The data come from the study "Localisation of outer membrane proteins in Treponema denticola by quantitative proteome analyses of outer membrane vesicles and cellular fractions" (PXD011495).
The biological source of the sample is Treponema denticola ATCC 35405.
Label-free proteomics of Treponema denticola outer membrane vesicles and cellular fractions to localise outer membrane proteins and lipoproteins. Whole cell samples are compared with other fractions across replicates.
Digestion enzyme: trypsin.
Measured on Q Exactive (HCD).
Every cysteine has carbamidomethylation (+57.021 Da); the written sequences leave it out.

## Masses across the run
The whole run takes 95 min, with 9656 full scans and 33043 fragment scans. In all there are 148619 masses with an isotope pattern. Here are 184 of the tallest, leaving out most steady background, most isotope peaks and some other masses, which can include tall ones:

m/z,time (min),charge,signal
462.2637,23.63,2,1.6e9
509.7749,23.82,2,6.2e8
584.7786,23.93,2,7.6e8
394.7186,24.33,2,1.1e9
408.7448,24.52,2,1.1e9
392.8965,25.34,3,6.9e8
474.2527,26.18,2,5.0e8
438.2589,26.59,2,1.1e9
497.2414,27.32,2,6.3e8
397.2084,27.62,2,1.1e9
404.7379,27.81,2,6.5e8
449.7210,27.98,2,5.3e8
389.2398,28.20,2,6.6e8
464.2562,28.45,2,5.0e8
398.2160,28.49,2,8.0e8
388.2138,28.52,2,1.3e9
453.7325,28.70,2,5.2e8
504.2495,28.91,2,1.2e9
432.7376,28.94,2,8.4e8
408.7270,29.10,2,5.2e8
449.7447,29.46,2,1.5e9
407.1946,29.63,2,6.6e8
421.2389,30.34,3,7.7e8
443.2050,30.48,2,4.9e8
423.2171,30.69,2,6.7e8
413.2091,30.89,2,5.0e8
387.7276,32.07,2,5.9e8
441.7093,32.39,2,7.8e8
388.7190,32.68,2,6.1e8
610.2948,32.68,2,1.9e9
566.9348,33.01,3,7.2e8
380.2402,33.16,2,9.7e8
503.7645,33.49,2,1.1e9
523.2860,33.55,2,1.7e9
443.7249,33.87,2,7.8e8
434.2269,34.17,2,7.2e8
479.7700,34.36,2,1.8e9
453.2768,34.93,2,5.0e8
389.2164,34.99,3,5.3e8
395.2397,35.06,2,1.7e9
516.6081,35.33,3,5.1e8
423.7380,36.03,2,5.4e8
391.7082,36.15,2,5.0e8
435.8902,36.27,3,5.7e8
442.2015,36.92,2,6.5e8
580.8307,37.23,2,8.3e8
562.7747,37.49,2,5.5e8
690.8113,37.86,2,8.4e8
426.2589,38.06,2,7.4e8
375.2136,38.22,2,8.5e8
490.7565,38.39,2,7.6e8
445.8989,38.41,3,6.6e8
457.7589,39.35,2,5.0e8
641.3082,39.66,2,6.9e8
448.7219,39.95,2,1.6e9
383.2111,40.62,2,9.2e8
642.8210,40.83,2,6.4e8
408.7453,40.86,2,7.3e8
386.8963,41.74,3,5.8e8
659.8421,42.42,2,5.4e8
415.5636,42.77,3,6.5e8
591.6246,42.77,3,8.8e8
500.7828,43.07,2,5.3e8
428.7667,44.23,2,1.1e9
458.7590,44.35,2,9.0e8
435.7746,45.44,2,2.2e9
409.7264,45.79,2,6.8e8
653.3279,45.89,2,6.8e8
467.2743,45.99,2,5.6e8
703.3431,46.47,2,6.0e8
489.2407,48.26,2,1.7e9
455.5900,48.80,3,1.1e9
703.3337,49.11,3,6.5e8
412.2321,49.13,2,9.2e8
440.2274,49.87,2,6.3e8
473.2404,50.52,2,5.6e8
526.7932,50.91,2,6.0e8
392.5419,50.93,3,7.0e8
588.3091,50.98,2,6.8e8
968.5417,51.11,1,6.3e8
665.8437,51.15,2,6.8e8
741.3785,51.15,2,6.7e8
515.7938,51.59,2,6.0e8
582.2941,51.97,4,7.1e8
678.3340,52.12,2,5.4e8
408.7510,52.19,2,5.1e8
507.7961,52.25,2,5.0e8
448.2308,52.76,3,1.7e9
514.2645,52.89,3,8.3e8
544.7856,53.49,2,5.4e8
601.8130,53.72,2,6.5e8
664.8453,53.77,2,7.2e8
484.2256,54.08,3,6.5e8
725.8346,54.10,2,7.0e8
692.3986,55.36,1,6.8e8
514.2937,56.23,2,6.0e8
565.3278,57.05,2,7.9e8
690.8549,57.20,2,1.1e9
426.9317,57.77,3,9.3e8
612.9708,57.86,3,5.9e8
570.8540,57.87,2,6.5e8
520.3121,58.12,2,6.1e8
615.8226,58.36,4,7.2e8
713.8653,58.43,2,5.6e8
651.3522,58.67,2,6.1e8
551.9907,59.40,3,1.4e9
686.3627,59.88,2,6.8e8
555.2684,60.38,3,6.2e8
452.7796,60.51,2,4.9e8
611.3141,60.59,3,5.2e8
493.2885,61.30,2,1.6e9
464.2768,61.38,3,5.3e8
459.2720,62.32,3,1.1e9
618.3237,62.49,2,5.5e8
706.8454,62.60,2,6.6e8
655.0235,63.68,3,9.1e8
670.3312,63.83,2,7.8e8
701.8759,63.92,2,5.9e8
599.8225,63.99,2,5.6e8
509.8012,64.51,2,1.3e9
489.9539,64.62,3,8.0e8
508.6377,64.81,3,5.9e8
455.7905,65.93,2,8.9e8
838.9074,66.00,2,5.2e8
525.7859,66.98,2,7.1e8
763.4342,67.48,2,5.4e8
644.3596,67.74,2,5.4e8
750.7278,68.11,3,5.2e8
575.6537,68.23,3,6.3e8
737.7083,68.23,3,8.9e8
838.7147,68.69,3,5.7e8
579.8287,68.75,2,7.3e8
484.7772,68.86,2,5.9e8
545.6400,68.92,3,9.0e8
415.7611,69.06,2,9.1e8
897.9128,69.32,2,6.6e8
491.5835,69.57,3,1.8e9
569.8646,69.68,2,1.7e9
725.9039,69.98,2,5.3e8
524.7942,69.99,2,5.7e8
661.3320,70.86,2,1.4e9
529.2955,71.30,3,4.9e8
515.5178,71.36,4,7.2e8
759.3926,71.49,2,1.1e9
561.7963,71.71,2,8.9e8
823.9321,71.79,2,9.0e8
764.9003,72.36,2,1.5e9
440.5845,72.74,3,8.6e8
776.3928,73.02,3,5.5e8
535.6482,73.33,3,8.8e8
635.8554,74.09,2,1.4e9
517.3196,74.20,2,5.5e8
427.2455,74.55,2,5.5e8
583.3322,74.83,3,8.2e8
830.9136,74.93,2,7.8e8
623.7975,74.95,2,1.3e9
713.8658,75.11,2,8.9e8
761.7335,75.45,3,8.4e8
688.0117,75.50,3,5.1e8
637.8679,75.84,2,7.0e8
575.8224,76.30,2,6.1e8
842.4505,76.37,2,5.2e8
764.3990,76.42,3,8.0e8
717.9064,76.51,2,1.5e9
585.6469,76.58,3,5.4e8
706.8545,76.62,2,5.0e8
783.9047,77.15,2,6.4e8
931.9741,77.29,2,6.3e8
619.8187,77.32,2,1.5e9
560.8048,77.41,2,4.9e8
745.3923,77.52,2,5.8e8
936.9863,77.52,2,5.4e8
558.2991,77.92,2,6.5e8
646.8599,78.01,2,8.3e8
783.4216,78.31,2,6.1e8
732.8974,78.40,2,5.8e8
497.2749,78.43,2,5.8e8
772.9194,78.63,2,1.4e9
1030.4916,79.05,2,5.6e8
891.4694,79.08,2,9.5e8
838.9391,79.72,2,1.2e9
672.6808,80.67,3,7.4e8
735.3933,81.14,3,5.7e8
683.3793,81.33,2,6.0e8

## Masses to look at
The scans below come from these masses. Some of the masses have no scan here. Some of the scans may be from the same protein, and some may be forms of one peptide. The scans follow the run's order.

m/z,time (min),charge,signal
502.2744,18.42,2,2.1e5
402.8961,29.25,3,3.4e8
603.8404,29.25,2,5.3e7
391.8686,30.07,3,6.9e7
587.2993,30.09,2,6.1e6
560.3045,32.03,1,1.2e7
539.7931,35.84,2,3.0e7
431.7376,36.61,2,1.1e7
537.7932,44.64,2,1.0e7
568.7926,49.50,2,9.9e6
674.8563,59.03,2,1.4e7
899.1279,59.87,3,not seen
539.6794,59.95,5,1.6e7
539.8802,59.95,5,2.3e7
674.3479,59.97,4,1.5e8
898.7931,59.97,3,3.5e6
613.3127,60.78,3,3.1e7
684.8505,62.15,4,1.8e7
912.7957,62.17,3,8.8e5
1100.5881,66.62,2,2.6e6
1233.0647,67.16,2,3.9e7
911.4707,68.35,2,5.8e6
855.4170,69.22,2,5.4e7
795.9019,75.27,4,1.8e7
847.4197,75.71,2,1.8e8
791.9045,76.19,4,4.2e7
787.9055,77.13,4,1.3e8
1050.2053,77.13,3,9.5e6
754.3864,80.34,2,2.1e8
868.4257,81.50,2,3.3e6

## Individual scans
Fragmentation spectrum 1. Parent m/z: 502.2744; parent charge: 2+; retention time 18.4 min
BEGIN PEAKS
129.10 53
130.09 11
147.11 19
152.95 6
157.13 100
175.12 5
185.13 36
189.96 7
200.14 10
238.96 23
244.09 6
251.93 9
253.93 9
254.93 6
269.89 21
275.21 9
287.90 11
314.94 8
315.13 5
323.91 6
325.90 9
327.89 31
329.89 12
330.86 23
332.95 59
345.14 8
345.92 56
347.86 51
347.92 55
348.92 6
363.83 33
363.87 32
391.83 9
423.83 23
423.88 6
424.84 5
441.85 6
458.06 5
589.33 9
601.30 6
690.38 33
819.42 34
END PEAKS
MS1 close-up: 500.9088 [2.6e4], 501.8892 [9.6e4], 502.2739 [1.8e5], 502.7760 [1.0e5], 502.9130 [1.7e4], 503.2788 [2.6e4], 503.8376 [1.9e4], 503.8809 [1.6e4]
Interpreted peaks: y1-H2O+ at 129.10, y1-NH3+ at 130.09, y1+ at 147.11, a2+ at 157.13, b2+ at 185.13, y2+ at 275.21, internal-NEA at 315.13, internal-ETN at 345.14, y5+ at 589.33, y6+ at 690.38, y7+ at 819.42
Hits: {"ALETNEAKK": "90%"}

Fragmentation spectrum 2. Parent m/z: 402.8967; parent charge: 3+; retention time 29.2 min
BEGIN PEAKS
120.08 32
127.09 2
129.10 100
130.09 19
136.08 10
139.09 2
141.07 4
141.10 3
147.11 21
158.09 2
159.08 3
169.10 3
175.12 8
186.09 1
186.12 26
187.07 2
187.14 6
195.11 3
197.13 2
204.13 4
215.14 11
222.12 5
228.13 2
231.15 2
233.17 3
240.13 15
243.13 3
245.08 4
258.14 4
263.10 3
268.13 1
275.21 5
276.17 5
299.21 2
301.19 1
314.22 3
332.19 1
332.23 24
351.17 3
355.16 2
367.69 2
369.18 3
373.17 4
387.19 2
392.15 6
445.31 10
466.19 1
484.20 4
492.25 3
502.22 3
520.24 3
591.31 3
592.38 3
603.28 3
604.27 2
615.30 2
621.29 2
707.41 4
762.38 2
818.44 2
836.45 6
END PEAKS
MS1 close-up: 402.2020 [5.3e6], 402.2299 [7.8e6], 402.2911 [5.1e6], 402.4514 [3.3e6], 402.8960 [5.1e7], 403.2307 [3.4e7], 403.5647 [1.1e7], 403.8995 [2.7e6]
Interpreted peaks: imm F at 120.08, y1-H2O+ at 129.10, y1-NH3+ at 130.09, y1+ at 147.11, a2+ at 215.14, b2+ at 243.13, y2+ at 275.21, internal-IGK at 299.21, y3-H2O+ at 314.22, y3+ at 332.23, b6-NH3++ at 373.17, internal-EDF at 392.15, y4+ at 445.31, internal-KEDF at 520.24, y5+ at 592.38, b5+ at 615.30, y6+ at 707.41, y7-H2O+ at 818.44, y7+ at 836.45
Hits: {"LEKEDFIGKK": "99%"}

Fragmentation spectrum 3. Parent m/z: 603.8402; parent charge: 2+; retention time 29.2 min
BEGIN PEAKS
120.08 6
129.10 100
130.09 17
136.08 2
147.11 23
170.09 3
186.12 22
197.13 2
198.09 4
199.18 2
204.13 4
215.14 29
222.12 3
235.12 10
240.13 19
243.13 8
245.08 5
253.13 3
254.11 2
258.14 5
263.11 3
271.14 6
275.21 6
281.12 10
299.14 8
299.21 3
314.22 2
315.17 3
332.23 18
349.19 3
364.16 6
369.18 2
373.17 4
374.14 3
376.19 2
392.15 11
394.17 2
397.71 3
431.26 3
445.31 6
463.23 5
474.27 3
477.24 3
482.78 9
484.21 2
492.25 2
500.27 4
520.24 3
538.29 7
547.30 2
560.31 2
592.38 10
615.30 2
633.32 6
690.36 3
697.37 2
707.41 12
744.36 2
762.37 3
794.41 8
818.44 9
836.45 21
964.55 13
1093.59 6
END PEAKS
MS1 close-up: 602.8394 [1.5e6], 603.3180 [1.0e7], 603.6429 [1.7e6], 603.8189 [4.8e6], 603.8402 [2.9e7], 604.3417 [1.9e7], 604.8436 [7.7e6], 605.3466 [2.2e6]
The same neutral mass as scan 2, at another charge and at about the same time. Recurring here: scan 2's b5+, y1+, y2+, y3+, y4+, y5+, y6+ and y7+.
Interpreted peaks: imm F at 120.08, y1-H2O+ at 129.10, y1-NH3+ at 130.09, y1+ at 147.11, internal-GK at 186.12, a2+ at 215.14, internal-EK-H2O at 240.13, b2+ at 243.13, internal-ED at 245.08, internal-EK at 258.14, y2+ at 275.21, internal-IGK at 299.21, y3-H2O+ at 314.22, y3+ at 332.23, b6-NH3++ at 373.17, internal-EDF-H2O at 374.14, internal-DFI at 376.19, internal-EDF at 392.15, y4+ at 445.31, y8++ at 482.78, b4+ at 500.27, internal-KEDF at 520.24, y9-H2O++ at 538.29, y9++ at 547.30, y5+ at 592.38, b5+ at 615.30, y6+ at 707.41, b6-H2O+ at 744.36, b6+ at 762.37, y7-H2O+ at 818.44, y7+ at 836.45, y8+ at 964.55, y9+ at 1093.59
Hits: {"LEKEDFIGKK": "99%"}

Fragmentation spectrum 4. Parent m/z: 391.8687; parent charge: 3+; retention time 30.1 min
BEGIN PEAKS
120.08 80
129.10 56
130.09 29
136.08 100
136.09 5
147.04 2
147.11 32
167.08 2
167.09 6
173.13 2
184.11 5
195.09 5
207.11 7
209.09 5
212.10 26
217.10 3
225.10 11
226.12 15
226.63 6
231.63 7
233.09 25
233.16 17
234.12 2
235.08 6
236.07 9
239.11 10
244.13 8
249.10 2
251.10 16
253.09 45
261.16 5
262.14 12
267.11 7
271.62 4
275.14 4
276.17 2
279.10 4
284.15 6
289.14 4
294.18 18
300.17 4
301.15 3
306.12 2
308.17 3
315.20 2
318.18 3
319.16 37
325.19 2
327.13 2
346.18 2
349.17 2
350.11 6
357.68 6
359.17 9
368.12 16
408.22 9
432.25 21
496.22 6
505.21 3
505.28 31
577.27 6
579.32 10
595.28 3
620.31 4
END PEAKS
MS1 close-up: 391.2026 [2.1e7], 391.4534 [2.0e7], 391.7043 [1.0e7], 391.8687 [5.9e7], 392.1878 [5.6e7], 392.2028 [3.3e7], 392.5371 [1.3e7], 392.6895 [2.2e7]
Interpreted peaks: imm F at 120.08, y1-H2O+ at 129.10, y1-NH3+ at 130.09, y1+ at 147.11, a2+ at 225.10, internal-FL-CO at 233.16, b2-H2O+ at 235.08, y2-H2O+ at 244.13, b2+ at 253.09, internal-FL at 261.16, y2+ at 262.14, b5-H2O++ at 289.14, y3-H2O+ at 301.15, internal-FLG at 318.18, y3+ at 319.16, b3-H2O+ at 350.11, b3+ at 368.12, y4+ at 432.25, b4+ at 496.22, b5-H2O+ at 577.27, y5+ at 579.32, b5+ at 595.28
Hits: {"DHDKVFLGDK": "99%"}

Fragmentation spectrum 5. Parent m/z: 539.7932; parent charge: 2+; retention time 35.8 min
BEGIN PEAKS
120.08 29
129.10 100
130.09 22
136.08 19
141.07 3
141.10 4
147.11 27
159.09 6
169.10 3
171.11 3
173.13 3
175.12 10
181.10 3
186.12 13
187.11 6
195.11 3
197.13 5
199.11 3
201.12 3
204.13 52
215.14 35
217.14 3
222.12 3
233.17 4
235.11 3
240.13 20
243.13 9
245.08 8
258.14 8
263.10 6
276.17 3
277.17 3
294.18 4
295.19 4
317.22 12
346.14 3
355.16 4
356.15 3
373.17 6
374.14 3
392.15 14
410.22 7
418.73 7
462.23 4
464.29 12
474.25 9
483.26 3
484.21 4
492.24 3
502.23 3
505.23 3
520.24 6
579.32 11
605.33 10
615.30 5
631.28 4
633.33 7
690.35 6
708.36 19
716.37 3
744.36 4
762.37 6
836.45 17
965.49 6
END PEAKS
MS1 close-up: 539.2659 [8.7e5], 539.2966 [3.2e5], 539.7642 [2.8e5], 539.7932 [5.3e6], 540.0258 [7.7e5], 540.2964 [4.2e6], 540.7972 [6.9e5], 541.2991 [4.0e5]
Compared with scan 3, the neutral mass is about 128.09 Da lighter. Shared peaks include scan 3's b2+, b5+, b6+ and y1+. Moved by the same mass: scan 3's y3+ to 204.13 (y2+ here), y4+ to 317.22 (y3+ here), y5+ to 464.29 (y4+ here), y6+ to 579.32 (y5+ here), y7+ to 708.36 (y6+ here).
Interpreted peaks: imm F at 120.08, y1-H2O+ at 129.10, y1-NH3+ at 130.09, y1+ at 147.11, internal-IG at 171.11, y2-H2O+ at 186.12, y2-NH3+ at 187.11, y2+ at 204.13, a2+ at 215.14, internal-DF-CO at 235.11, internal-EK-H2O at 240.13, b2+ at 243.13, internal-ED at 245.08, internal-EK at 258.14, internal-DF at 263.10, y3+ at 317.22, b6-NH3++ at 373.17, internal-EDF-H2O at 374.14, internal-EDF at 392.15, y7-NH3++ at 410.22, y7++ at 418.73, y4+ at 464.29, y8-H2O++ at 474.25, internal-EDFI at 505.23, internal-KEDF at 520.24, y5+ at 579.32, b5+ at 615.30, y6-H2O+ at 690.35, y6+ at 708.36, b6-H2O+ at 744.36, b6+ at 762.37, y7+ at 836.45, y8+ at 965.49
Hits: {"LEKEDFIGK": "99%"}

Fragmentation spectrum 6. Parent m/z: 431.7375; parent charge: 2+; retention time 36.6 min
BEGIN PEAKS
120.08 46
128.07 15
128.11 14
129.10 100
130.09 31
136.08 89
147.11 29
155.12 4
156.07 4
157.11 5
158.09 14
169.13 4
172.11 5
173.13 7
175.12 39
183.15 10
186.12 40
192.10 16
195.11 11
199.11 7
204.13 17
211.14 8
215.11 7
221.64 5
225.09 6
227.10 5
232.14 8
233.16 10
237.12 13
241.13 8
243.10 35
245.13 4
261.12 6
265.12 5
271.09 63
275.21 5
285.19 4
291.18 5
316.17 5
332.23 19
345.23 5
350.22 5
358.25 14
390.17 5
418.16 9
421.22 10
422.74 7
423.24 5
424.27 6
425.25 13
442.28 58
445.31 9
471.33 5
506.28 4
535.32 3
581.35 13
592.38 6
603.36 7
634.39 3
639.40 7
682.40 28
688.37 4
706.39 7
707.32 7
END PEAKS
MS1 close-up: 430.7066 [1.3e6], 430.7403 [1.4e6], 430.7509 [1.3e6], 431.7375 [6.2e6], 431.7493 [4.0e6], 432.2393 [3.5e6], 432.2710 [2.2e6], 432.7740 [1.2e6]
Compared with scan 3, the neutral mass is about 344.21 Da lighter. Shared peaks include that scan's y1+, y2+, y3+, y4+ and y5+. Moved by the same mass: scan 3's b4+ to 156.07 (b1+ here), b5+ to 271.09 (b2+ here), b6+ to 418.16 (b3+ here).
Interpreted peaks: imm F at 120.08, a1+ at 128.07, y1-H2O+ at 129.10, y1-NH3+ at 130.09, y1+ at 147.11, b1+ at 156.07, a2+ at 243.10, b2+ at 271.09, y2+ at 275.21, y3+ at 332.23, a3+ at 390.17, b3+ at 418.16, y4+ at 445.31, y5+ at 592.38
Hits: {"(+26)-EDFIGKK": "85%"}

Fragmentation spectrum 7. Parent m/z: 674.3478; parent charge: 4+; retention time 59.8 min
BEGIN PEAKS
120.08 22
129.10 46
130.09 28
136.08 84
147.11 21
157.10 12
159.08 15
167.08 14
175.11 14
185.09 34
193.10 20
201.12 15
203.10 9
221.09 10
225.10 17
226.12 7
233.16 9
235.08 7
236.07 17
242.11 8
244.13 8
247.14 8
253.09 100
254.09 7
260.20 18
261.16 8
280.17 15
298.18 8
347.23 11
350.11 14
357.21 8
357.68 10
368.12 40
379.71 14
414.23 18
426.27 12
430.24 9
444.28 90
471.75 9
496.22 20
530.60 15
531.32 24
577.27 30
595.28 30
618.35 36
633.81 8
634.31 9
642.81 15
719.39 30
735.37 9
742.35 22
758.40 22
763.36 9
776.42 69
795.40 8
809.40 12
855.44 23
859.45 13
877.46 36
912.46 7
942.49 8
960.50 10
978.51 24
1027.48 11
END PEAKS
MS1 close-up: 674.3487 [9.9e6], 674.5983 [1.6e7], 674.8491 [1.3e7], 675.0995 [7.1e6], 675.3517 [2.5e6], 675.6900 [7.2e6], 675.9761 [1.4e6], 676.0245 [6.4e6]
Relative to scan 4, this peptide measures about 1520.78 Da heavier. The peaks in common include that scan's b2+, b3+, b4+, b5+ and y1+.
Interpreted peaks: imm F at 120.08, y1-H2O+ at 129.10, y1-NH3+ at 130.09, imm Y at 136.08, y1+ at 147.11, internal-SP-CO at 157.10, internal-TG at 159.08, internal-SP-H2O at 167.08, internal-TT-CO at 175.11, internal-SP at 185.09, internal-GY-CO at 193.10, internal-VT at 201.12, internal-TT at 203.10, internal-GY at 221.09, a2+ at 225.10, internal-FL-CO at 233.16, b2-H2O+ at 235.08, internal-DK at 244.13, internal-VF at 247.14, b2+ at 253.09, y2+ at 260.20, internal-FL at 261.16, internal-PSL-H2O at 280.17, internal-PSL at 298.18, y3+ at 347.23, b3-H2O+ at 350.11, b3+ at 368.12, y8-H2O++ at 379.71, y4-H2O+ at 426.27, y4+ at 444.28, b4+ at 496.22, b5-H2O+ at 577.27, b5+ at 595.28, y6+ at 618.35, b11-H2O++ at 633.81, b11-H2O++ 13C at 634.31, b11++ at 642.81, y7+ at 719.39, b6+ at 742.35, y8-H2O+ at 758.40, y8+ at 776.42, b14++ at 809.40, b7+ at 855.44, y9-H2O+ at 859.45, y9+ at 877.46, b8+ at 912.46, y10-H2O+ at 960.50, y10+ at 978.51, b9+ at 1027.48
Hits: {"DHDKVFLGDKEIGYVTTGTSSPSLK": "99%"}

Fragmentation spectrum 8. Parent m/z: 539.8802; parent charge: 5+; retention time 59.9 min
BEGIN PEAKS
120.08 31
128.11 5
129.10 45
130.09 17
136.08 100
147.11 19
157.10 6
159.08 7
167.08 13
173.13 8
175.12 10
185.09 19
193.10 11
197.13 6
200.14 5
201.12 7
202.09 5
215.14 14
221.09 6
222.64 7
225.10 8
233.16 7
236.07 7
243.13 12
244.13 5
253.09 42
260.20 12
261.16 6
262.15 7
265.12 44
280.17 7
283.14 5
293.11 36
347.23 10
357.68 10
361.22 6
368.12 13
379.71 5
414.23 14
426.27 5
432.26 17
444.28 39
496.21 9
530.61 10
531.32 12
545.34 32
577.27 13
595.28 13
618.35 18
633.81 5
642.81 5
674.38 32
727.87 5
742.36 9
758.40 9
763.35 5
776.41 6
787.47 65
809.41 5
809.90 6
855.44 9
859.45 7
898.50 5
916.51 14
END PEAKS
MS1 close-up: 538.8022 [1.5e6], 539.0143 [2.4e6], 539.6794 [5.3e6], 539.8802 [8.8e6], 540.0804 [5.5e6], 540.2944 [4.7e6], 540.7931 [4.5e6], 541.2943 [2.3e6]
Interpreted peaks: imm F at 120.08, y1-H2O+ at 129.10, y1-NH3+ at 130.09, imm Y at 136.08, y1+ at 147.11, internal-SP-CO at 157.10, internal-TG at 159.08, internal-SP-H2O at 167.08, internal-VT-CO at 173.13, internal-SP at 185.09, internal-GY-CO at 193.10, internal-VT at 201.12, internal-EI-CO at 215.14, internal-GY at 221.09, y4++ at 222.64, a2+ at 225.10, internal-FL-CO at 233.16, internal-EI at 243.13, internal-DK at 244.13, b2+ at 253.09, y2+ at 260.20, internal-FL at 261.16, y3+ at 347.23, b3+ at 368.12, y8-H2O++ at 379.71, y4-H2O+ at 426.27, y4+ at 444.28, b4+ at 496.21, b5-H2O+ at 577.27, b5+ at 595.28, y6+ at 618.35, b11-H2O++ at 633.81, b11++ at 642.81, b13++ at 727.87, b6+ at 742.36, y8-H2O+ at 758.40, y8+ at 776.41, b14++ at 809.41, b14++ 13C at 809.90, b7+ at 855.44, y9-H2O+ at 859.45
Hits: {"DHDKVFLGDKEIGYVTTGTSSPSLK picked at isotope +1": "99%"}

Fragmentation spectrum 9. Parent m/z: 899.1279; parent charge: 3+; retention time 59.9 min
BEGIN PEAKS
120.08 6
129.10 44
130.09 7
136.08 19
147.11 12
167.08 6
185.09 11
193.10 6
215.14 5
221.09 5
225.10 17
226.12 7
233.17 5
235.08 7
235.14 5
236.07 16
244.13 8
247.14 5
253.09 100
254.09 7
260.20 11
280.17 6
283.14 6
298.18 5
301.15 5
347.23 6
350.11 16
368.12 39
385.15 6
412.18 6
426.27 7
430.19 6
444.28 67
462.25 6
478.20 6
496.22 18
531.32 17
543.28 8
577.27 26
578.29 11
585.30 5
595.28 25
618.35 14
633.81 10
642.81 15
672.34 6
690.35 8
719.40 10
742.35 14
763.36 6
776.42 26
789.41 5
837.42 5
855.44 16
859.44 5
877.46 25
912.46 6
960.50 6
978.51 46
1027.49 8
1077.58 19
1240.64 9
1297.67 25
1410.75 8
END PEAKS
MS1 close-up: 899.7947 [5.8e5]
Interpreted peaks: imm F at 120.08, y1-H2O+ at 129.10, y1-NH3+ at 130.09, imm Y at 136.08, y1+ at 147.11, internal-SP-H2O at 167.08, internal-SP at 185.09, internal-GY-CO at 193.10, internal-GY at 221.09, a2+ at 225.10, b2-H2O+ at 235.08, internal-DK at 244.13, internal-VF at 247.14, b2+ at 253.09, y2+ at 260.20, internal-PSL-H2O at 280.17, internal-PSL at 298.18, internal-GDK at 301.15, y3+ at 347.23, b3-H2O+ at 350.11, b3+ at 368.12, y4-H2O+ at 426.27, internal-GDKE at 430.19, y4+ at 444.28, b4-H2O+ at 478.20, b4+ at 496.22, y5+ at 531.32, b5-H2O+ at 577.27, b5+ at 595.28, y6+ at 618.35, b11-H2O++ at 633.81, b11++ at 642.81, b12-H2O++ at 690.35, y7+ at 719.40, b6+ at 742.35, y8+ at 776.42, b7-H2O+ at 837.42, b7+ at 855.44, y9+ at 877.46, b8+ at 912.46, y10-H2O+ at 960.50, y10+ at 978.51, b9+ at 1027.49, y11+ at 1077.58, y12+ at 1240.64, y13+ at 1297.67, y14+ at 1410.75
Hits: {"DHDKVFLGDKEIGYVTTGTSSPSLK picked at isotope +1": "99%"}

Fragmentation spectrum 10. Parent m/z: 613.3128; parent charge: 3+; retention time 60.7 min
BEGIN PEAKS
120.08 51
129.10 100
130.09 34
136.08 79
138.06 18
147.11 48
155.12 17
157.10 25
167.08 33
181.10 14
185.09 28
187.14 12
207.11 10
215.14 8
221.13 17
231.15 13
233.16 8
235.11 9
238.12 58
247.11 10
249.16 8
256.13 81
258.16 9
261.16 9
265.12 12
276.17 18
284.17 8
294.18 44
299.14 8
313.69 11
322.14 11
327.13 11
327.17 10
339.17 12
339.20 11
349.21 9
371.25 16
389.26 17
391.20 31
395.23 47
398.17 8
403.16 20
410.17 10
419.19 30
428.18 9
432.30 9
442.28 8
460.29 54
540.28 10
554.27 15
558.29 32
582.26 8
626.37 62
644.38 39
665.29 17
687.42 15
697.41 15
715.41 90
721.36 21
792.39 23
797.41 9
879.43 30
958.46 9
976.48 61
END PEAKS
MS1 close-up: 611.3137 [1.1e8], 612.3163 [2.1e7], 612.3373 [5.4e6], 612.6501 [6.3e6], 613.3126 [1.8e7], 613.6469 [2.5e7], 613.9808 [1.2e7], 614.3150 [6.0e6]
Interpreted peaks: imm F at 120.08, y1-H2O+ at 129.10, y1-NH3+ at 130.09, imm Y at 136.08, y1+ at 147.11, internal-PS-CO at 157.10, internal-PS-H2O at 167.08, internal-PS at 185.09, internal-AY-CO at 207.11, internal-FI-CO at 233.16, internal-AY at 235.11, internal-APS-H2O at 238.12, internal-YT-H2O at 247.11, internal-APS at 256.13, b2-H2O+ at 258.16, internal-FI at 261.16, internal-YT at 265.12, b2+ at 276.17, y2+ at 294.18, internal-YY-CO at 299.14, b6-H2O++ at 313.69, internal-SAY at 322.14, internal-YY at 327.13, internal-APSA at 327.17, b7-H2O++ at 349.21, b3-H2O+ at 371.25, b3+ at 389.26, y3+ at 395.23, internal-AYY at 398.17, internal-PSAM(ox) at 403.16, internal-YYT-H2O at 410.17, internal-PSAY at 419.19, internal-YYT at 428.18, a4+ at 432.30, b4-H2O+ at 442.28, b4+ at 460.29, y4-H2O+ at 540.28, y4+ at 558.29, internal-PSAYY at 582.26, b6-H2O+ at 626.37, b6+ at 644.38, a7+ at 687.42, b7-H2O+ at 697.41, b7+ at 715.41, y5+ at 721.36, y6+ at 792.39, y7+ at 879.43, y8-H2O+ at 958.46, y8+ at 976.48
Hits: {"KFIAPSAM(ox)PSAYYTFK": "99%"}

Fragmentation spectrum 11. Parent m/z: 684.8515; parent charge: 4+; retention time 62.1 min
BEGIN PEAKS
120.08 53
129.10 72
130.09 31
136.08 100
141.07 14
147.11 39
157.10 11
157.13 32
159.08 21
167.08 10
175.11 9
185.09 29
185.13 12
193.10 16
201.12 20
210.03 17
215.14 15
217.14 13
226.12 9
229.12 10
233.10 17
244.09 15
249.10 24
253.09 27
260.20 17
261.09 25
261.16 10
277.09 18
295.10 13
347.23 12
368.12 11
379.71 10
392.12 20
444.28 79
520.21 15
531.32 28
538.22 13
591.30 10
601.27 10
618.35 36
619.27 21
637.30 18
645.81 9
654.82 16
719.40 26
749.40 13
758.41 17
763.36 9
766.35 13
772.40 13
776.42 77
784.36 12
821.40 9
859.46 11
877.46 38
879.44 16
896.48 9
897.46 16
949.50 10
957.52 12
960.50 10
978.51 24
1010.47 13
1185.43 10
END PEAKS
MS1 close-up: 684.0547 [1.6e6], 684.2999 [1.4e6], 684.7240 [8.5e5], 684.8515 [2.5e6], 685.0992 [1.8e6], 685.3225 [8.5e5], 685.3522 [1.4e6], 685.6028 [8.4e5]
Against scan 7, this peptide measures about 42.01 Da heavier. Shared peaks include scan 7's y2+, y3+, y4+, y6+, y7+, y8+, y9+ and y10+. Moved by the same mass: scan 7's b2+ to 295.10, b4+ to 538.22, b5+ to 637.30, b6+ to 784.36.
Interpreted peaks: imm F at 120.08, y1-H2O+ at 129.10, y1-NH3+ at 130.09, imm Y at 136.08, internal-TG-H2O at 141.07, y1+ at 147.11, internal-SP-CO at 157.10, internal-TG at 159.08, internal-SP-H2O at 167.08, internal-SP at 185.09, internal-VT at 201.12, internal-HD at 253.09, y2+ at 260.20, internal-FL at 261.16, b2-H2O+ at 277.09, b2+ at 295.10, y3+ at 347.23, y8-H2O++ at 379.71, b3-H2O+ at 392.12, y4+ at 444.28, b4-H2O+ at 520.21, y5+ at 531.32, b4+ at 538.22, y6+ at 618.35, b5+ at 637.30, b11-H2O++ at 654.82, y7+ at 719.40, y8-H2O+ at 758.41, b6-H2O+ at 766.35, y8+ at 776.42, b6+ at 784.36, b14-H2O++ at 821.40, y9-H2O+ at 859.46, y9+ at 877.46, b7-H2O+ at 879.44, y10-H2O+ at 960.50, y10+ at 978.51
Hits: {"(ac)-DHDKVFLGDKEIGYVTTGTSSPSLK": "75%", "DHDK(ac)VFLGDKEIGYVTTGTSSPSLK": "10%"}

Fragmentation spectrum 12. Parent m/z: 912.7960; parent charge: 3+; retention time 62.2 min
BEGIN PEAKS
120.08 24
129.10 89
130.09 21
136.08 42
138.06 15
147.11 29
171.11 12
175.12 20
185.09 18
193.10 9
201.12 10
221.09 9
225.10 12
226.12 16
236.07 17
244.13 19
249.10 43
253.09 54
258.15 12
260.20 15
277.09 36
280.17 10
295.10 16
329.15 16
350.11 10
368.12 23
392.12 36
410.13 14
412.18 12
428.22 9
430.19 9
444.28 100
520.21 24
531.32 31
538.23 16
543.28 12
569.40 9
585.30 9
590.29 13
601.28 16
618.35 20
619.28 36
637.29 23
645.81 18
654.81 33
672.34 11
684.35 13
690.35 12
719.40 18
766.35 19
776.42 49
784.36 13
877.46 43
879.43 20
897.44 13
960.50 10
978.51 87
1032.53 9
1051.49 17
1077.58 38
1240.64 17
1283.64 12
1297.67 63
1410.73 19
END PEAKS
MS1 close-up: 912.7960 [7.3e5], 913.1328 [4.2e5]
Compared with scan 7, this peptide measures about 42.00 Da heavier. Shared peaks include scan 7's y1+, y2+, y4+, y6+, y7+, y8+, y9+ and y10+. Shifted by that mass: that scan's b2+ to 295.10, b3+ to 410.13, b4+ to 538.23, b5+ to 637.29, b6+ to 784.36.
Interpreted peaks: imm F at 120.08, y1-H2O+ at 129.10, y1-NH3+ at 130.09, imm Y at 136.08, y1+ at 147.11, internal-LG at 171.11, internal-SP at 185.09, internal-GY-CO at 193.10, internal-VT at 201.12, internal-GY at 221.09, internal-HD-CO at 225.10, internal-DK at 244.13, internal-HD at 253.09, internal-KE at 258.15, y2+ at 260.20, b2-H2O+ at 277.09, b2+ at 295.10, b3-H2O+ at 392.12, b3+ at 410.13, internal-GDKE at 430.19, y4+ at 444.28, b4-H2O+ at 520.21, y5+ at 531.32, b4+ at 538.23, b10-H2O++ at 590.29, y6+ at 618.35, b5-H2O+ at 619.28, b5+ at 637.29, b11-H2O++ at 654.81, y7+ at 719.40, b6-H2O+ at 766.35, y8+ at 776.42, b6+ at 784.36, y9+ at 877.46, b7-H2O+ at 879.43, b7+ at 897.44, y10-H2O+ at 960.50, y10+ at 978.51, b9-H2O+ at 1051.49, y11+ at 1077.58, y12+ at 1240.64, y13+ at 1297.67
Hits: {"(ac)-DHDKVFLGDKEIGYVTTGTSSPSLK": "85%", "DHDK(ac)VFLGDKEIGYVTTGTSSPSLK": "5%"}

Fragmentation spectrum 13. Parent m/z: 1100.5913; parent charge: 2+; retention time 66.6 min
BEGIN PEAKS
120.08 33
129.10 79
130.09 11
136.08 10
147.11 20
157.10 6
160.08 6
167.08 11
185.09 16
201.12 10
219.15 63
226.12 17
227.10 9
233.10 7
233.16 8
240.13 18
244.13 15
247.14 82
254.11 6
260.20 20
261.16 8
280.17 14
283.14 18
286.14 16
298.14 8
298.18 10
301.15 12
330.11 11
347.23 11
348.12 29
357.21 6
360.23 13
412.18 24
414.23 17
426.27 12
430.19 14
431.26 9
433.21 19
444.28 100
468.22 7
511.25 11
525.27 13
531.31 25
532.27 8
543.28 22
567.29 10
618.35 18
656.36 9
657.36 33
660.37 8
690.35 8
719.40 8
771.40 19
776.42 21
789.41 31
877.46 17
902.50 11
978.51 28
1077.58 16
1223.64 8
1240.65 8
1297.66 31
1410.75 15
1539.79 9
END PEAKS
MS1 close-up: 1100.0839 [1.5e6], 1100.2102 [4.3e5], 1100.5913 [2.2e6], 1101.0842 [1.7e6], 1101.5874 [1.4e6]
Interpreted peaks: imm F at 120.08, y1-H2O+ at 129.10, y1-NH3+ at 130.09, imm Y at 136.08, y1+ at 147.11, internal-SP-CO at 157.10, internal-SP-H2O at 167.08, internal-SP at 185.09, internal-VT at 201.12, a2+ at 219.15, internal-FL-CO at 233.16, internal-DK at 244.13, b2+ at 247.14, y2+ at 260.20, internal-FL at 261.16, internal-PSL-H2O at 280.17, internal-LGD at 286.14, internal-PSL at 298.18, internal-GDK at 301.15, y3+ at 347.23, b3+ at 360.23, internal-LGDK at 414.23, y4-H2O+ at 426.27, internal-GDKE at 430.19, internal-FLGD at 433.21, y4+ at 444.28, y5+ at 531.31, y6+ at 618.35, b6+ at 660.37, y7+ at 719.40, b7-H2O+ at 771.40, y8+ at 776.42, b7+ at 789.41, y9+ at 877.46, b8+ at 902.50, y10+ at 978.51, y11+ at 1077.58, y12+ at 1240.65, y13+ at 1297.66, y14+ at 1410.75, y15+ at 1539.79
Hits: {"VFLGDKEIGYVTTGTSSPSLK picked at isotope +1": "90%"}

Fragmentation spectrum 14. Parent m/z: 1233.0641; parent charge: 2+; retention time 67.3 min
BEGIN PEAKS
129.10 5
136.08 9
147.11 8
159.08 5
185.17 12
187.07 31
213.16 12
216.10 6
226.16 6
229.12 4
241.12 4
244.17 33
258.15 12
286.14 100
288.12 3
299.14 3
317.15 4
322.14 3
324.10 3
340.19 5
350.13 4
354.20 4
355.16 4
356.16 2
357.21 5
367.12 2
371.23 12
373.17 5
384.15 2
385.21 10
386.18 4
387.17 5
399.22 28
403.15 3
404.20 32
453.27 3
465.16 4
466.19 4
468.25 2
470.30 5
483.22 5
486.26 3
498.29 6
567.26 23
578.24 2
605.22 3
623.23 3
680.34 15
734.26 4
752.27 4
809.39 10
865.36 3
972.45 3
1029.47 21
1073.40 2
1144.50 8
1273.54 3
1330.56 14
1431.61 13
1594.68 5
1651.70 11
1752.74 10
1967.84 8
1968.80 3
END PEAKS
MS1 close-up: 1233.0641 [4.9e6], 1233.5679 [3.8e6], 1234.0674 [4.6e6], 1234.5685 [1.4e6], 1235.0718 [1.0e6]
Interpreted peaks: y1-H2O+ at 129.10, imm Y at 136.08, y1+ at 147.11, a2+ at 159.08, internal-VI-CO at 185.17, b2+ at 187.07, internal-VI at 213.16, internal-SQ at 216.10, y2-H2O+ at 226.16, internal-EV at 229.12, y2+ at 244.17, a3+ at 258.15, b3+ at 286.14, internal-TGE at 288.12, internal-SQT-H2O at 299.14, internal-SQT at 317.15, internal-TGY at 322.14, internal-YC at 324.10, internal-GYE at 350.13, a4+ at 371.23, y3-H2O+ at 386.18, y3-NH3+ at 387.17, b4+ at 399.22, internal-TGED at 403.15, y3+ at 404.20, internal-EDGY at 465.16, a5+ at 470.30, b5+ at 498.29, y4+ at 567.26, y5+ at 680.34, y6+ at 809.39, y7+ at 972.45, y8+ at 1029.47, y9+ at 1144.50, y10+ at 1273.54, y11+ at 1330.56, y12+ at 1431.61, y13+ at 1594.68, y14+ at 1651.70, y15+ at 1752.74, y17+ at 1967.84
Hits: {"GEVIVSQTGYTGEDGYEIYCPK": "99%"}

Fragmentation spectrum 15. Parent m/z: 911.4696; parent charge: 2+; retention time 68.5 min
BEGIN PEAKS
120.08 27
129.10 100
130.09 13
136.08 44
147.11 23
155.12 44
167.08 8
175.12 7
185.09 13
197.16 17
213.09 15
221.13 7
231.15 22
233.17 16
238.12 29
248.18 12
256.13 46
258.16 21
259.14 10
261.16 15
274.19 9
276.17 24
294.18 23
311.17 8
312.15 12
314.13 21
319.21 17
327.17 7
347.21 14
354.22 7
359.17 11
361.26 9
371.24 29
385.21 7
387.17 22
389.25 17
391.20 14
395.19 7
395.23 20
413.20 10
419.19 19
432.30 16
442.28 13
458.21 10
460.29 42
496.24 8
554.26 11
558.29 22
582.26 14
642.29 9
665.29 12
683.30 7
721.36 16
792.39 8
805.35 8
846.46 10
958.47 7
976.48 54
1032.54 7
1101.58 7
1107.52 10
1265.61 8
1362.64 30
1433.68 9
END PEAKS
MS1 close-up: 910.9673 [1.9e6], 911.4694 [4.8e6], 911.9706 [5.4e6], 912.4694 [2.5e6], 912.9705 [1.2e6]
Against scan 10, the neutral mass is about 15.99 Da lighter. The peaks in common include scan 10's b4+, y1+, y2+, y3+, y4+, y5+, y6+ and y8+.
Interpreted peaks: imm F at 120.08, y1-H2O+ at 129.10, y1-NH3+ at 130.09, imm Y at 136.08, y1+ at 147.11, internal-PS-H2O at 167.08, internal-PS at 185.09, internal-FI-CO at 233.17, internal-APS-H2O at 238.12, a2+ at 248.18, internal-APS at 256.13, b2-H2O+ at 258.16, b2-NH3+ at 259.14, internal-FI at 261.16, b2+ at 276.17, y2+ at 294.18, internal-APSA at 327.17, a3+ at 361.26, b3-H2O+ at 371.24, internal-PSAM at 387.17, b3+ at 389.25, y3+ at 395.23, internal-PSAY at 419.19, a4+ at 432.30, b4-H2O+ at 442.28, b4+ at 460.29, y9++ at 554.26, y4+ at 558.29, internal-PSAYY at 582.26, internal-PSAYYT at 683.30, y5+ at 721.36, y6+ at 792.39, b8+ at 846.46, y8-H2O+ at 958.47, y8+ at 976.48, b11+ at 1101.58, y9+ at 1107.52, y12+ at 1362.64, y13+ at 1433.68
Hits: {"KFIAPSAMPSAYYTFK": "99%"}

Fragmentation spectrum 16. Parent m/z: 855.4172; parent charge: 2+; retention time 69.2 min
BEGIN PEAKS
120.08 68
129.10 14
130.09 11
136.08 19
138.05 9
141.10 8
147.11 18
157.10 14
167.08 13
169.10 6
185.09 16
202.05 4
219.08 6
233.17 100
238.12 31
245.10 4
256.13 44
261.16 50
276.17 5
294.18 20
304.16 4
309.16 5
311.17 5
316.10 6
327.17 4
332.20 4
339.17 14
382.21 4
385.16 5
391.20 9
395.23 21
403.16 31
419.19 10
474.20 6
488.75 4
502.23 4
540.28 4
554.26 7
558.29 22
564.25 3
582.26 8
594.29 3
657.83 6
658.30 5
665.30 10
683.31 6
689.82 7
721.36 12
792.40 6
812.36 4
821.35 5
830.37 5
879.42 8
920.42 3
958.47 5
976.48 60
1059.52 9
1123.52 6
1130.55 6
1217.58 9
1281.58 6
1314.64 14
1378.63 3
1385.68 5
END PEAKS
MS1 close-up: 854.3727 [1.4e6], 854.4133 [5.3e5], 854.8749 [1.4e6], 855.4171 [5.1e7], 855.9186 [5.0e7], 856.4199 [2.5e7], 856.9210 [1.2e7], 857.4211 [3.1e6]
Compared with scan 10, the neutral mass is about 128.10 Da lighter. Shared peaks include scan 10's y1+, y2+, y3+, y4+, y5+, y7+ and y8+. Moved by the same mass: that scan's b3+ to 261.16 (b2+ here), b4+ to 332.20 (b3+ here).
Interpreted peaks: imm F at 120.08, y1-H2O+ at 129.10, y1-NH3+ at 130.09, imm Y at 136.08, internal-AP-CO at 141.10, y1+ at 147.11, internal-PS-CO at 157.10, internal-PS-H2O at 167.08, internal-AP at 169.10, internal-PS at 185.09, internal-AM(ox) at 219.08, a2+ at 233.17, internal-APS-H2O at 238.12, internal-M(ox)P at 245.10, internal-APS at 256.13, b2+ at 261.16, y2-H2O+ at 276.17, y2+ at 294.18, internal-APSA at 327.17, b3+ at 332.20, y3+ at 395.23, internal-PSAM(ox) at 403.16, internal-PSAY at 419.19, y8++ at 488.75, y4-H2O+ at 540.28, y4+ at 558.29, internal-PSAYY at 582.26, y12-CH4SO++ at 657.83, y12++ at 689.82, y5+ at 721.36, y7+ at 879.42, y8-H2O+ at 958.47, y8+ at 976.48, y9-CH4SO+ at 1059.52, y9+ at 1123.52, y10-CH4SO+ at 1130.55, y11+ at 1281.58, y12-CH4SO+ at 1314.64, y12+ at 1378.63, y13-CH4SO+ at 1385.68
Hits: {"FIAPSAM(ox)PSAYYTFK": "99%"}

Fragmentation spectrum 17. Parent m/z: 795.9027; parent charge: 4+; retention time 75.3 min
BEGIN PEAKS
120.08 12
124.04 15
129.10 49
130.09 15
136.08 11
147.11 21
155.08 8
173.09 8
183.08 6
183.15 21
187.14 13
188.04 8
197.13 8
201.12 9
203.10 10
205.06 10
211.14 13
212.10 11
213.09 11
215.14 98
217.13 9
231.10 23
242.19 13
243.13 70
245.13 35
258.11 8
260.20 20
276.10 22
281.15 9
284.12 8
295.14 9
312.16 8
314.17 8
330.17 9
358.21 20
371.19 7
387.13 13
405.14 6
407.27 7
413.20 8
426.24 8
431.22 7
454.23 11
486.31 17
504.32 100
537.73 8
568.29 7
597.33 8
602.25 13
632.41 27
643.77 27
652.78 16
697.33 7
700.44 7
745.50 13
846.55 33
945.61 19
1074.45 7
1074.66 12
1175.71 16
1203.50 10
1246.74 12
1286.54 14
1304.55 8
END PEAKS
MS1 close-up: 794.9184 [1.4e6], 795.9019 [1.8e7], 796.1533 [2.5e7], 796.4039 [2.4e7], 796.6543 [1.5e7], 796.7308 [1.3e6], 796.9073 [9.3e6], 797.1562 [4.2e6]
Interpreted peaks: imm F at 120.08, y1-H2O+ at 129.10, y1-NH3+ at 130.09, imm Y at 136.08, y1+ at 147.11, internal-AT-H2O at 155.08, internal-AT at 173.09, internal-PL-CO at 183.15, internal-VT at 201.12, internal-TE-CO at 203.10, internal-GM(ox) at 205.06, internal-PL at 211.14, internal-TE-H2O at 213.09, a2+ at 215.14, internal-PF-CO at 217.13, internal-TE at 231.10, y2-H2O+ at 242.19, b2+ at 243.13, internal-PF at 245.13, internal-EAG at 258.11, y2+ at 260.20, internal-AGM(ox) at 276.10, internal-TEV-H2O at 312.16, b3+ at 314.17, internal-TEV at 330.17, internal-PFI at 358.21, b4+ at 371.19, internal-EAGM(ox) at 405.14, y3+ at 407.27, internal-TEVT at 431.22, b5-CH4SO+ at 454.23, y4-H2O+ at 486.31, y4+ at 504.32, internal-PLYGH at 568.29, y5+ at 632.41, internal-PLYGHE at 697.33, y6+ at 745.50, y7+ at 846.55, y8+ at 945.61, y9+ at 1074.66, y10+ at 1175.71, y11+ at 1246.74
Hits: {"LEAGM(ox)PLYGHEM(ox)TEETLATEVTLKPFIK": "99%"}

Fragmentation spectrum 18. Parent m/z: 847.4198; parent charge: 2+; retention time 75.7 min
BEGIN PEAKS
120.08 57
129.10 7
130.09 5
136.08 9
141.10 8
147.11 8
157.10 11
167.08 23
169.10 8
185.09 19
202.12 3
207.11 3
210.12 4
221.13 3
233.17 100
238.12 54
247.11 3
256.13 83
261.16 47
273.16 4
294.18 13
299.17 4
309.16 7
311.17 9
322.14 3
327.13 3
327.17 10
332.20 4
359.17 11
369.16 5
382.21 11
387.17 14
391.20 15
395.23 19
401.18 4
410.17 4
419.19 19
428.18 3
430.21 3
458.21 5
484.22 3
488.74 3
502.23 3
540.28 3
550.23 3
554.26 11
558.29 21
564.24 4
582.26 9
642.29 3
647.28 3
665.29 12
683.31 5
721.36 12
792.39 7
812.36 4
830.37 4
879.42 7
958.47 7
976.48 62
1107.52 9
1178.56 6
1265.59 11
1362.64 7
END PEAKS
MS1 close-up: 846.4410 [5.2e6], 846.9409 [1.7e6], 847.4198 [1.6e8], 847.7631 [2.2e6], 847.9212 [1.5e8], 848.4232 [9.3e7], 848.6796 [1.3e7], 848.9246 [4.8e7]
Compared with scan 16, the neutral mass is about 15.99 Da lighter. Recurring here: that scan's y1+, y2+, y3+, y4+, y5+, y7+, y8+ and y8++. Shifted by that mass: that scan's y9+ to 1107.52, y11+ to 1265.59, y12+ to 1362.64.
Interpreted peaks: imm F at 120.08, y1-H2O+ at 129.10, y1-NH3+ at 130.09, imm Y at 136.08, internal-AP-CO at 141.10, y1+ at 147.11, internal-PS-CO at 157.10, internal-PS-H2O at 167.08, internal-AP at 169.10, internal-PS at 185.09, a2+ at 233.17, internal-APS-H2O at 238.12, internal-APS at 256.13, b2+ at 261.16, y2+ at 294.18, internal-SAY at 322.14, internal-YY at 327.13, internal-APSA at 327.17, b3+ at 332.20, internal-PSAM at 387.17, y3+ at 395.23, internal-YYT-H2O at 410.17, internal-PSAY at 419.19, internal-YYT at 428.18, internal-PSAMP at 484.22, y8++ at 488.74, y4-H2O+ at 540.28, y9++ at 554.26, y4+ at 558.29, internal-PSAYY at 582.26, internal-PSAYYT at 683.31, y5+ at 721.36, y6+ at 792.39, y7+ at 879.42, y8-H2O+ at 958.47, y8+ at 976.48, y9+ at 1107.52, y10+ at 1178.56, y11+ at 1265.59, y12+ at 1362.64
Hits: {"FIAPSAMPSAYYTFK": "99%"}

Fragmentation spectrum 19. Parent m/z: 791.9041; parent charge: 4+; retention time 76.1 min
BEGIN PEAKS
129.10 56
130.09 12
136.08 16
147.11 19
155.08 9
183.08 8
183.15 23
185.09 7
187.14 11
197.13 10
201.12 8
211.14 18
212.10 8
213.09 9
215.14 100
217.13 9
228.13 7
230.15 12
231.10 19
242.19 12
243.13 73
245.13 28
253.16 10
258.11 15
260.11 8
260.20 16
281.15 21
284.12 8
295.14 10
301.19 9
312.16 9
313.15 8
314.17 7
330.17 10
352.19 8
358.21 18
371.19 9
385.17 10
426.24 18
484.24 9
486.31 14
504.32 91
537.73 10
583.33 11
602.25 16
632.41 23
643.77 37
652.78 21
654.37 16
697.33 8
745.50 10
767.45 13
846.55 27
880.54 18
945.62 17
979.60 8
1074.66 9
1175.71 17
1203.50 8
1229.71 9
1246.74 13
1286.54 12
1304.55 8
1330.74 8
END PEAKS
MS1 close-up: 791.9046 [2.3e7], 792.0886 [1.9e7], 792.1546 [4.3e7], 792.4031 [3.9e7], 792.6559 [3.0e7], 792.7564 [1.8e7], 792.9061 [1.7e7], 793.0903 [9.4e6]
Against scan 17, the neutral mass is about 15.99 Da lighter. Recurring here: scan 17's y4+, y5+, y6+, y7+, y8+, y9+, y10+ and y11+.
Interpreted peaks: y1-H2O+ at 129.10, y1-NH3+ at 130.09, imm Y at 136.08, y1+ at 147.11, internal-PL-CO at 183.15, internal-VT at 201.12, internal-PL at 211.14, internal-TE-H2O at 213.09, a2+ at 215.14, internal-PF-CO at 217.13, internal-TE at 231.10, y2-H2O+ at 242.19, b2+ at 243.13, internal-PF at 245.13, internal-EAG at 258.11, internal-AGM at 260.11, y2+ at 260.20, internal-TEV-H2O at 312.16, b3+ at 314.17, internal-TEV at 330.17, internal-PFI at 358.21, b4+ at 371.19, y4-H2O+ at 486.31, y4+ at 504.32, y5+ at 632.41, internal-PLYGHE at 697.33, y6+ at 745.50, y7+ at 846.55, y8+ at 945.62, y9+ at 1074.66, y10+ at 1175.71, y11-NH3+ at 1229.71, y11+ at 1246.74
Hits: {"LEAGMPLYGHEM(ox)TEETLATEVTLKPFIK": "50%", "LEAGM(ox)PLYGHEMTEETLATEVTLKPFIK": "40%"}

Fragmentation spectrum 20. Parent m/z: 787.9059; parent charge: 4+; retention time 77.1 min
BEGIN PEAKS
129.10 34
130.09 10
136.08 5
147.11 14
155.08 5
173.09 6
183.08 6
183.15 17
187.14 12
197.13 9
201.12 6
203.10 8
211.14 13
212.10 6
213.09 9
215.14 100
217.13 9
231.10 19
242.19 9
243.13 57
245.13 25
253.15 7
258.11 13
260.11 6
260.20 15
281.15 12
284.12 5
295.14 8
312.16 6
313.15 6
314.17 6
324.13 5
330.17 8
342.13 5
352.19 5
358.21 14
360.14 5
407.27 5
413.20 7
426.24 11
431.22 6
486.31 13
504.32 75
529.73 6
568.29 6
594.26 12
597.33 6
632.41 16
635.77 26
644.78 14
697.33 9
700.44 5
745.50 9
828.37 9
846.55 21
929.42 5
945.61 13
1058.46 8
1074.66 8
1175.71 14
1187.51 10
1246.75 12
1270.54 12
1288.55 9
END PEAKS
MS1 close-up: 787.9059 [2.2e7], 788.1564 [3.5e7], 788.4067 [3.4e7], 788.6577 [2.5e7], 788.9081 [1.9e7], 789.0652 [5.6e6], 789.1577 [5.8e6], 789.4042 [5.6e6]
Relative to scan 17, the neutral mass is about 31.99 Da lighter. Shared peaks include scan 17's y4+, y5+, y6+, y7+, y8+, y9+, y10+ and y11+.
Interpreted peaks: y1-H2O+ at 129.10, y1-NH3+ at 130.09, imm Y at 136.08, y1+ at 147.11, internal-AT-H2O at 155.08, internal-AT at 173.09, internal-PL-CO at 183.15, internal-VT at 201.12, internal-TE-CO at 203.10, internal-PL at 211.14, internal-TE-H2O at 213.09, a2+ at 215.14, internal-PF-CO at 217.13, internal-TE at 231.10, y2-H2O+ at 242.19, b2+ at 243.13, internal-PF at 245.13, internal-EAG at 258.11, internal-AGM at 260.11, y2+ at 260.20, internal-TEV-H2O at 312.16, b3+ at 314.17, internal-TEV at 330.17, internal-TEE-H2O at 342.13, internal-PFI at 358.21, internal-TEE at 360.14, y3+ at 407.27, internal-TEVT at 431.22, y4-H2O+ at 486.31, y4+ at 504.32, internal-PLYGH at 568.29, y5+ at 632.41, internal-PLYGHE at 697.33, y6+ at 745.50, y7+ at 846.55, y8+ at 945.61, y9+ at 1074.66, y10+ at 1175.71, y11+ at 1246.75
Hits: {"LEAGMPLYGHEMTEETLATEVTLKPFIK": "90%"}

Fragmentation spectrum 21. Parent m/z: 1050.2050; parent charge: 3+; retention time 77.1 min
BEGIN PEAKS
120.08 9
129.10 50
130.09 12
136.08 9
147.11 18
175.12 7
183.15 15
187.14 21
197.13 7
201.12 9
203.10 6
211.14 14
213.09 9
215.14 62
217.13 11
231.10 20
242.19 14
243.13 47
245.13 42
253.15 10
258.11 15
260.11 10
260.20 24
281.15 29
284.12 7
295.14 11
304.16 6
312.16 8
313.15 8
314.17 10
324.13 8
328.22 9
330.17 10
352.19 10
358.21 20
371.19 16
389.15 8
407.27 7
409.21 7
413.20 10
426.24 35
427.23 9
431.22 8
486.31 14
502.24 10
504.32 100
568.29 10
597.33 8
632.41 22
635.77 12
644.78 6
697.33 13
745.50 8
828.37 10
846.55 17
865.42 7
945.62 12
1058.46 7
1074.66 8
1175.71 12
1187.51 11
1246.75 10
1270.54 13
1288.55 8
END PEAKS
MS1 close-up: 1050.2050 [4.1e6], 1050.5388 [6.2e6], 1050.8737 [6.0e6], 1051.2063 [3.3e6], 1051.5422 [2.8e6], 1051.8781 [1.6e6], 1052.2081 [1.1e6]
Same neutral mass as scan 20, at another charge and at about the same time. Shared peaks include scan 20's y4+, y5+, y6+, y7+, y8+, y9+, y10+ and y11+.
Interpreted peaks: imm F at 120.08, y1-H2O+ at 129.10, y1-NH3+ at 130.09, imm Y at 136.08, y1+ at 147.11, internal-PL-CO at 183.15, internal-VT at 201.12, internal-TE-CO at 203.10, internal-PL at 211.14, internal-TE-H2O at 213.09, a2+ at 215.14, internal-PF-CO at 217.13, internal-TE at 231.10, y2-H2O+ at 242.19, b2+ at 243.13, internal-PF at 245.13, internal-EAG at 258.11, internal-AGM at 260.11, y2+ at 260.20, internal-TEV-H2O at 312.16, b3+ at 314.17, internal-GHE at 324.13, internal-TEV at 330.17, internal-PFI at 358.21, b4+ at 371.19, internal-EAGM at 389.15, y3+ at 407.27, internal-TEVT at 431.22, y4-H2O+ at 486.31, b5+ at 502.24, y4+ at 504.32, internal-PLYGH at 568.29, y5+ at 632.41, internal-PLYGHE at 697.33, y6+ at 745.50, y7+ at 846.55, y8+ at 945.62, y9+ at 1074.66, y10+ at 1175.71, y11+ at 1246.75
Hits: {"LEAGMPLYGHEMTEETLATEVTLKPFIK": "99%"}

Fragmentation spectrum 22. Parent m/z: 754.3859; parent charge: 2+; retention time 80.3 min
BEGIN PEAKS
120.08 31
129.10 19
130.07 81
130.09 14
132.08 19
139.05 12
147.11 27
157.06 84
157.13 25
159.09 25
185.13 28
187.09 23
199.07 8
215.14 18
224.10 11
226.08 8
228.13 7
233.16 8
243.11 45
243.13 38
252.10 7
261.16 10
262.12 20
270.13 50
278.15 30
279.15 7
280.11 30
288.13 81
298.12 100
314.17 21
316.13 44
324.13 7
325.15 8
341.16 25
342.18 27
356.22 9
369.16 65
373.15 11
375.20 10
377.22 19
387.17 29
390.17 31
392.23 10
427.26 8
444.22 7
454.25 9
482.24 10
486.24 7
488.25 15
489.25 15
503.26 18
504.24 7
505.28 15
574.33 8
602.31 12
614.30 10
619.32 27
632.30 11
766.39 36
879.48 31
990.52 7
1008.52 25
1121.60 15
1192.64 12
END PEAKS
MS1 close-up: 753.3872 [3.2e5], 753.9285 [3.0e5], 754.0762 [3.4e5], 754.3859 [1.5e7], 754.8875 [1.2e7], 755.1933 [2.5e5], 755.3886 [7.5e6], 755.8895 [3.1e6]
Interpreted peaks: imm F at 120.08, y1-H2O+ at 129.10, y1-NH3+ at 130.09, y1+ at 147.11, internal-AL-CO at 157.13, imm W at 159.09, internal-AL at 185.13, internal-LE-CO at 215.14, internal-QV at 228.13, internal-LF-CO at 233.16, internal-NQ at 243.11, internal-LE at 243.13, internal-LF at 261.16, internal-FN at 262.12, y2+ at 278.15, a2+ at 288.13, b2-H2O+ at 298.12, internal-ALE at 314.17, b2+ at 316.13, internal-NQV at 342.18, b3-H2O+ at 369.16, internal-LFN at 375.20, y3+ at 377.22, b3+ at 387.17, internal-FNQ at 390.17, internal-ALEL at 427.26, b4-H2O+ at 482.24, y4-NH3+ at 488.25, internal-FNQV at 489.25, internal-LFNQ at 503.26, internal-ELFN at 504.24, y4+ at 505.28, y5+ at 619.32, y6+ at 766.39, y7+ at 879.48, y8-H2O+ at 990.52, y8+ at 1008.52, y9+ at 1121.60, y10+ at 1192.64
Hits: {"EWALELFNQVMK": "99%"}

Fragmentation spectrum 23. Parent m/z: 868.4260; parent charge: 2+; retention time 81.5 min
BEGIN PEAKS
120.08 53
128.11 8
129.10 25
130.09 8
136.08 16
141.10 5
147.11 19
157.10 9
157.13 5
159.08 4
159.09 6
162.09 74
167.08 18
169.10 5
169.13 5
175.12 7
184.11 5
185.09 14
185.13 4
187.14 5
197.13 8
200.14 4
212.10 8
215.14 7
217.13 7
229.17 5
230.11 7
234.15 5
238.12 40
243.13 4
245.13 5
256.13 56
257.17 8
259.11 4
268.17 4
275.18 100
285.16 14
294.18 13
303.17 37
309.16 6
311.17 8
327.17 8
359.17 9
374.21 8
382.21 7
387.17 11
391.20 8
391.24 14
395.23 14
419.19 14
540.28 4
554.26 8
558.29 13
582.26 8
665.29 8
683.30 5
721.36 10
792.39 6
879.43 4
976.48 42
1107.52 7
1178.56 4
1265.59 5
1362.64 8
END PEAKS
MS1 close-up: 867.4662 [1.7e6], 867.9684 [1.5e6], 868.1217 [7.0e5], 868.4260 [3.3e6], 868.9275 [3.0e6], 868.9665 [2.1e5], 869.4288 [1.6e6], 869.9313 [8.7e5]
Compared with scan 18, this peptide measures about 42.01 Da heavier. Recurring here: scan 18's y5+, y6+, y7+, y8+, y9+, y9++, y11+ and y12+. Moved by the same mass: that scan's b2+ to 303.17, b3+ to 374.21.
Interpreted peaks: imm F at 120.08, y1-H2O+ at 129.10, y1-NH3+ at 130.09, imm Y at 136.08, internal-AP-CO at 141.10, y1+ at 147.11, internal-PS-CO at 157.10, internal-IA-CO at 157.13, internal-SA at 159.08, a1+ at 162.09, internal-PS-H2O at 167.08, internal-AP at 169.10, internal-PS at 185.09, internal-IA at 185.13, internal-APS-H2O at 238.12, internal-APS at 256.13, a2+ at 275.18, b2-H2O+ at 285.16, y2+ at 294.18, b2+ at 303.17, internal-APSA at 327.17, b3+ at 374.21, internal-PSAM at 387.17, y3+ at 395.23, internal-PSAY at 419.19, b5-H2O+ at 540.28, y9++ at 554.26, b5+ at 558.29, internal-PSAYY at 582.26, internal-PSAYYT at 683.30, y5+ at 721.36, y6+ at 792.39, y7+ at 879.43, y8+ at 976.48, y9+ at 1107.52, b11+ at 1178.56, y11+ at 1265.59, y12+ at 1362.64
Hits: {"(ac)-FIAPSAMPSAYYTFK": "80%"}

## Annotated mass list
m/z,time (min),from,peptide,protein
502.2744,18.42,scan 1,ALETNEAKK,gcvT
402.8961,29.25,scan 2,LEKEDFIGKK,gcvT
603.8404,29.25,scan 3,LEKEDFIGKK,gcvT
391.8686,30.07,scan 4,DHDKVFLGDK,gcvT
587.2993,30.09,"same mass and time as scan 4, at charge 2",DHDKVFLGDK,gcvT
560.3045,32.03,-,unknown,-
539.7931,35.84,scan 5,LEKEDFIGK,gcvT
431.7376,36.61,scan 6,(+26)-EDFIGKK,gcvT
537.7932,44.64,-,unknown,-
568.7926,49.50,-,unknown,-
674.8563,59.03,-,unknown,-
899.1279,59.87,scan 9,DHDKVFLGDKEIGYVTTGTSSPSLK picked at isotope +1,gcvT
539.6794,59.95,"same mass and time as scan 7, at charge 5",DHDKVFLGDKEIGYVTTGTSSPSLK,gcvT
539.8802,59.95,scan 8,DHDKVFLGDKEIGYVTTGTSSPSLK picked at isotope +1,gcvT
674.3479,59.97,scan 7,DHDKVFLGDKEIGYVTTGTSSPSLK,gcvT
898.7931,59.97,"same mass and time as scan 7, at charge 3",DHDKVFLGDKEIGYVTTGTSSPSLK,gcvT
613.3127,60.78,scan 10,KFIAPSAM(ox)PSAYYTFK,gcvT
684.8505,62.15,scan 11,(ac)-DHDKVFLGDKEIGYVTTGTSSPSLK (site uncertain),gcvT
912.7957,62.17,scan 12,(ac)-DHDKVFLGDKEIGYVTTGTSSPSLK (site uncertain),gcvT
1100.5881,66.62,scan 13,VFLGDKEIGYVTTGTSSPSLK picked at isotope +1,gcvT
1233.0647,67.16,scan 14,GEVIVSQTGYTGEDGYEIYCPK,gcvT
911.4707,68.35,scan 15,KFIAPSAMPSAYYTFK,gcvT
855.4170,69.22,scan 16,FIAPSAM(ox)PSAYYTFK,gcvT
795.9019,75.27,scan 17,LEAGM(ox)PLYGHEM(ox)TEETLATEVTLKPFIK,gcvT
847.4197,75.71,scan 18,FIAPSAMPSAYYTFK,gcvT
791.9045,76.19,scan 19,LEAGMPLYGHEM(ox)TEETLATEVTLKPFIK (site uncertain),gcvT
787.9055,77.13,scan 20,LEAGMPLYGHEMTEETLATEVTLKPFIK,gcvT
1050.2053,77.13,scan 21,LEAGMPLYGHEMTEETLATEVTLKPFIK,gcvT
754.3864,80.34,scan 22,EWALELFNQVMK,gcvT
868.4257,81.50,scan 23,(ac)-FIAPSAMPSAYYTFK (uncertain),"gcvT, if the peptide is right"

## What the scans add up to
- Scans 1, 2, 3, 4, 5, 6, 7, 8, 9, 10, 11, 12, 13, 14, 15, 16, 17, 18, 19, 20, 21 and 22: 12 peptides of aminomethyltransferase (gcvT, Q73M82). These scans cover residues 156-171, 178-211, 231-277 and 292-316 of its 357 residues. Scan 23 may belong here too.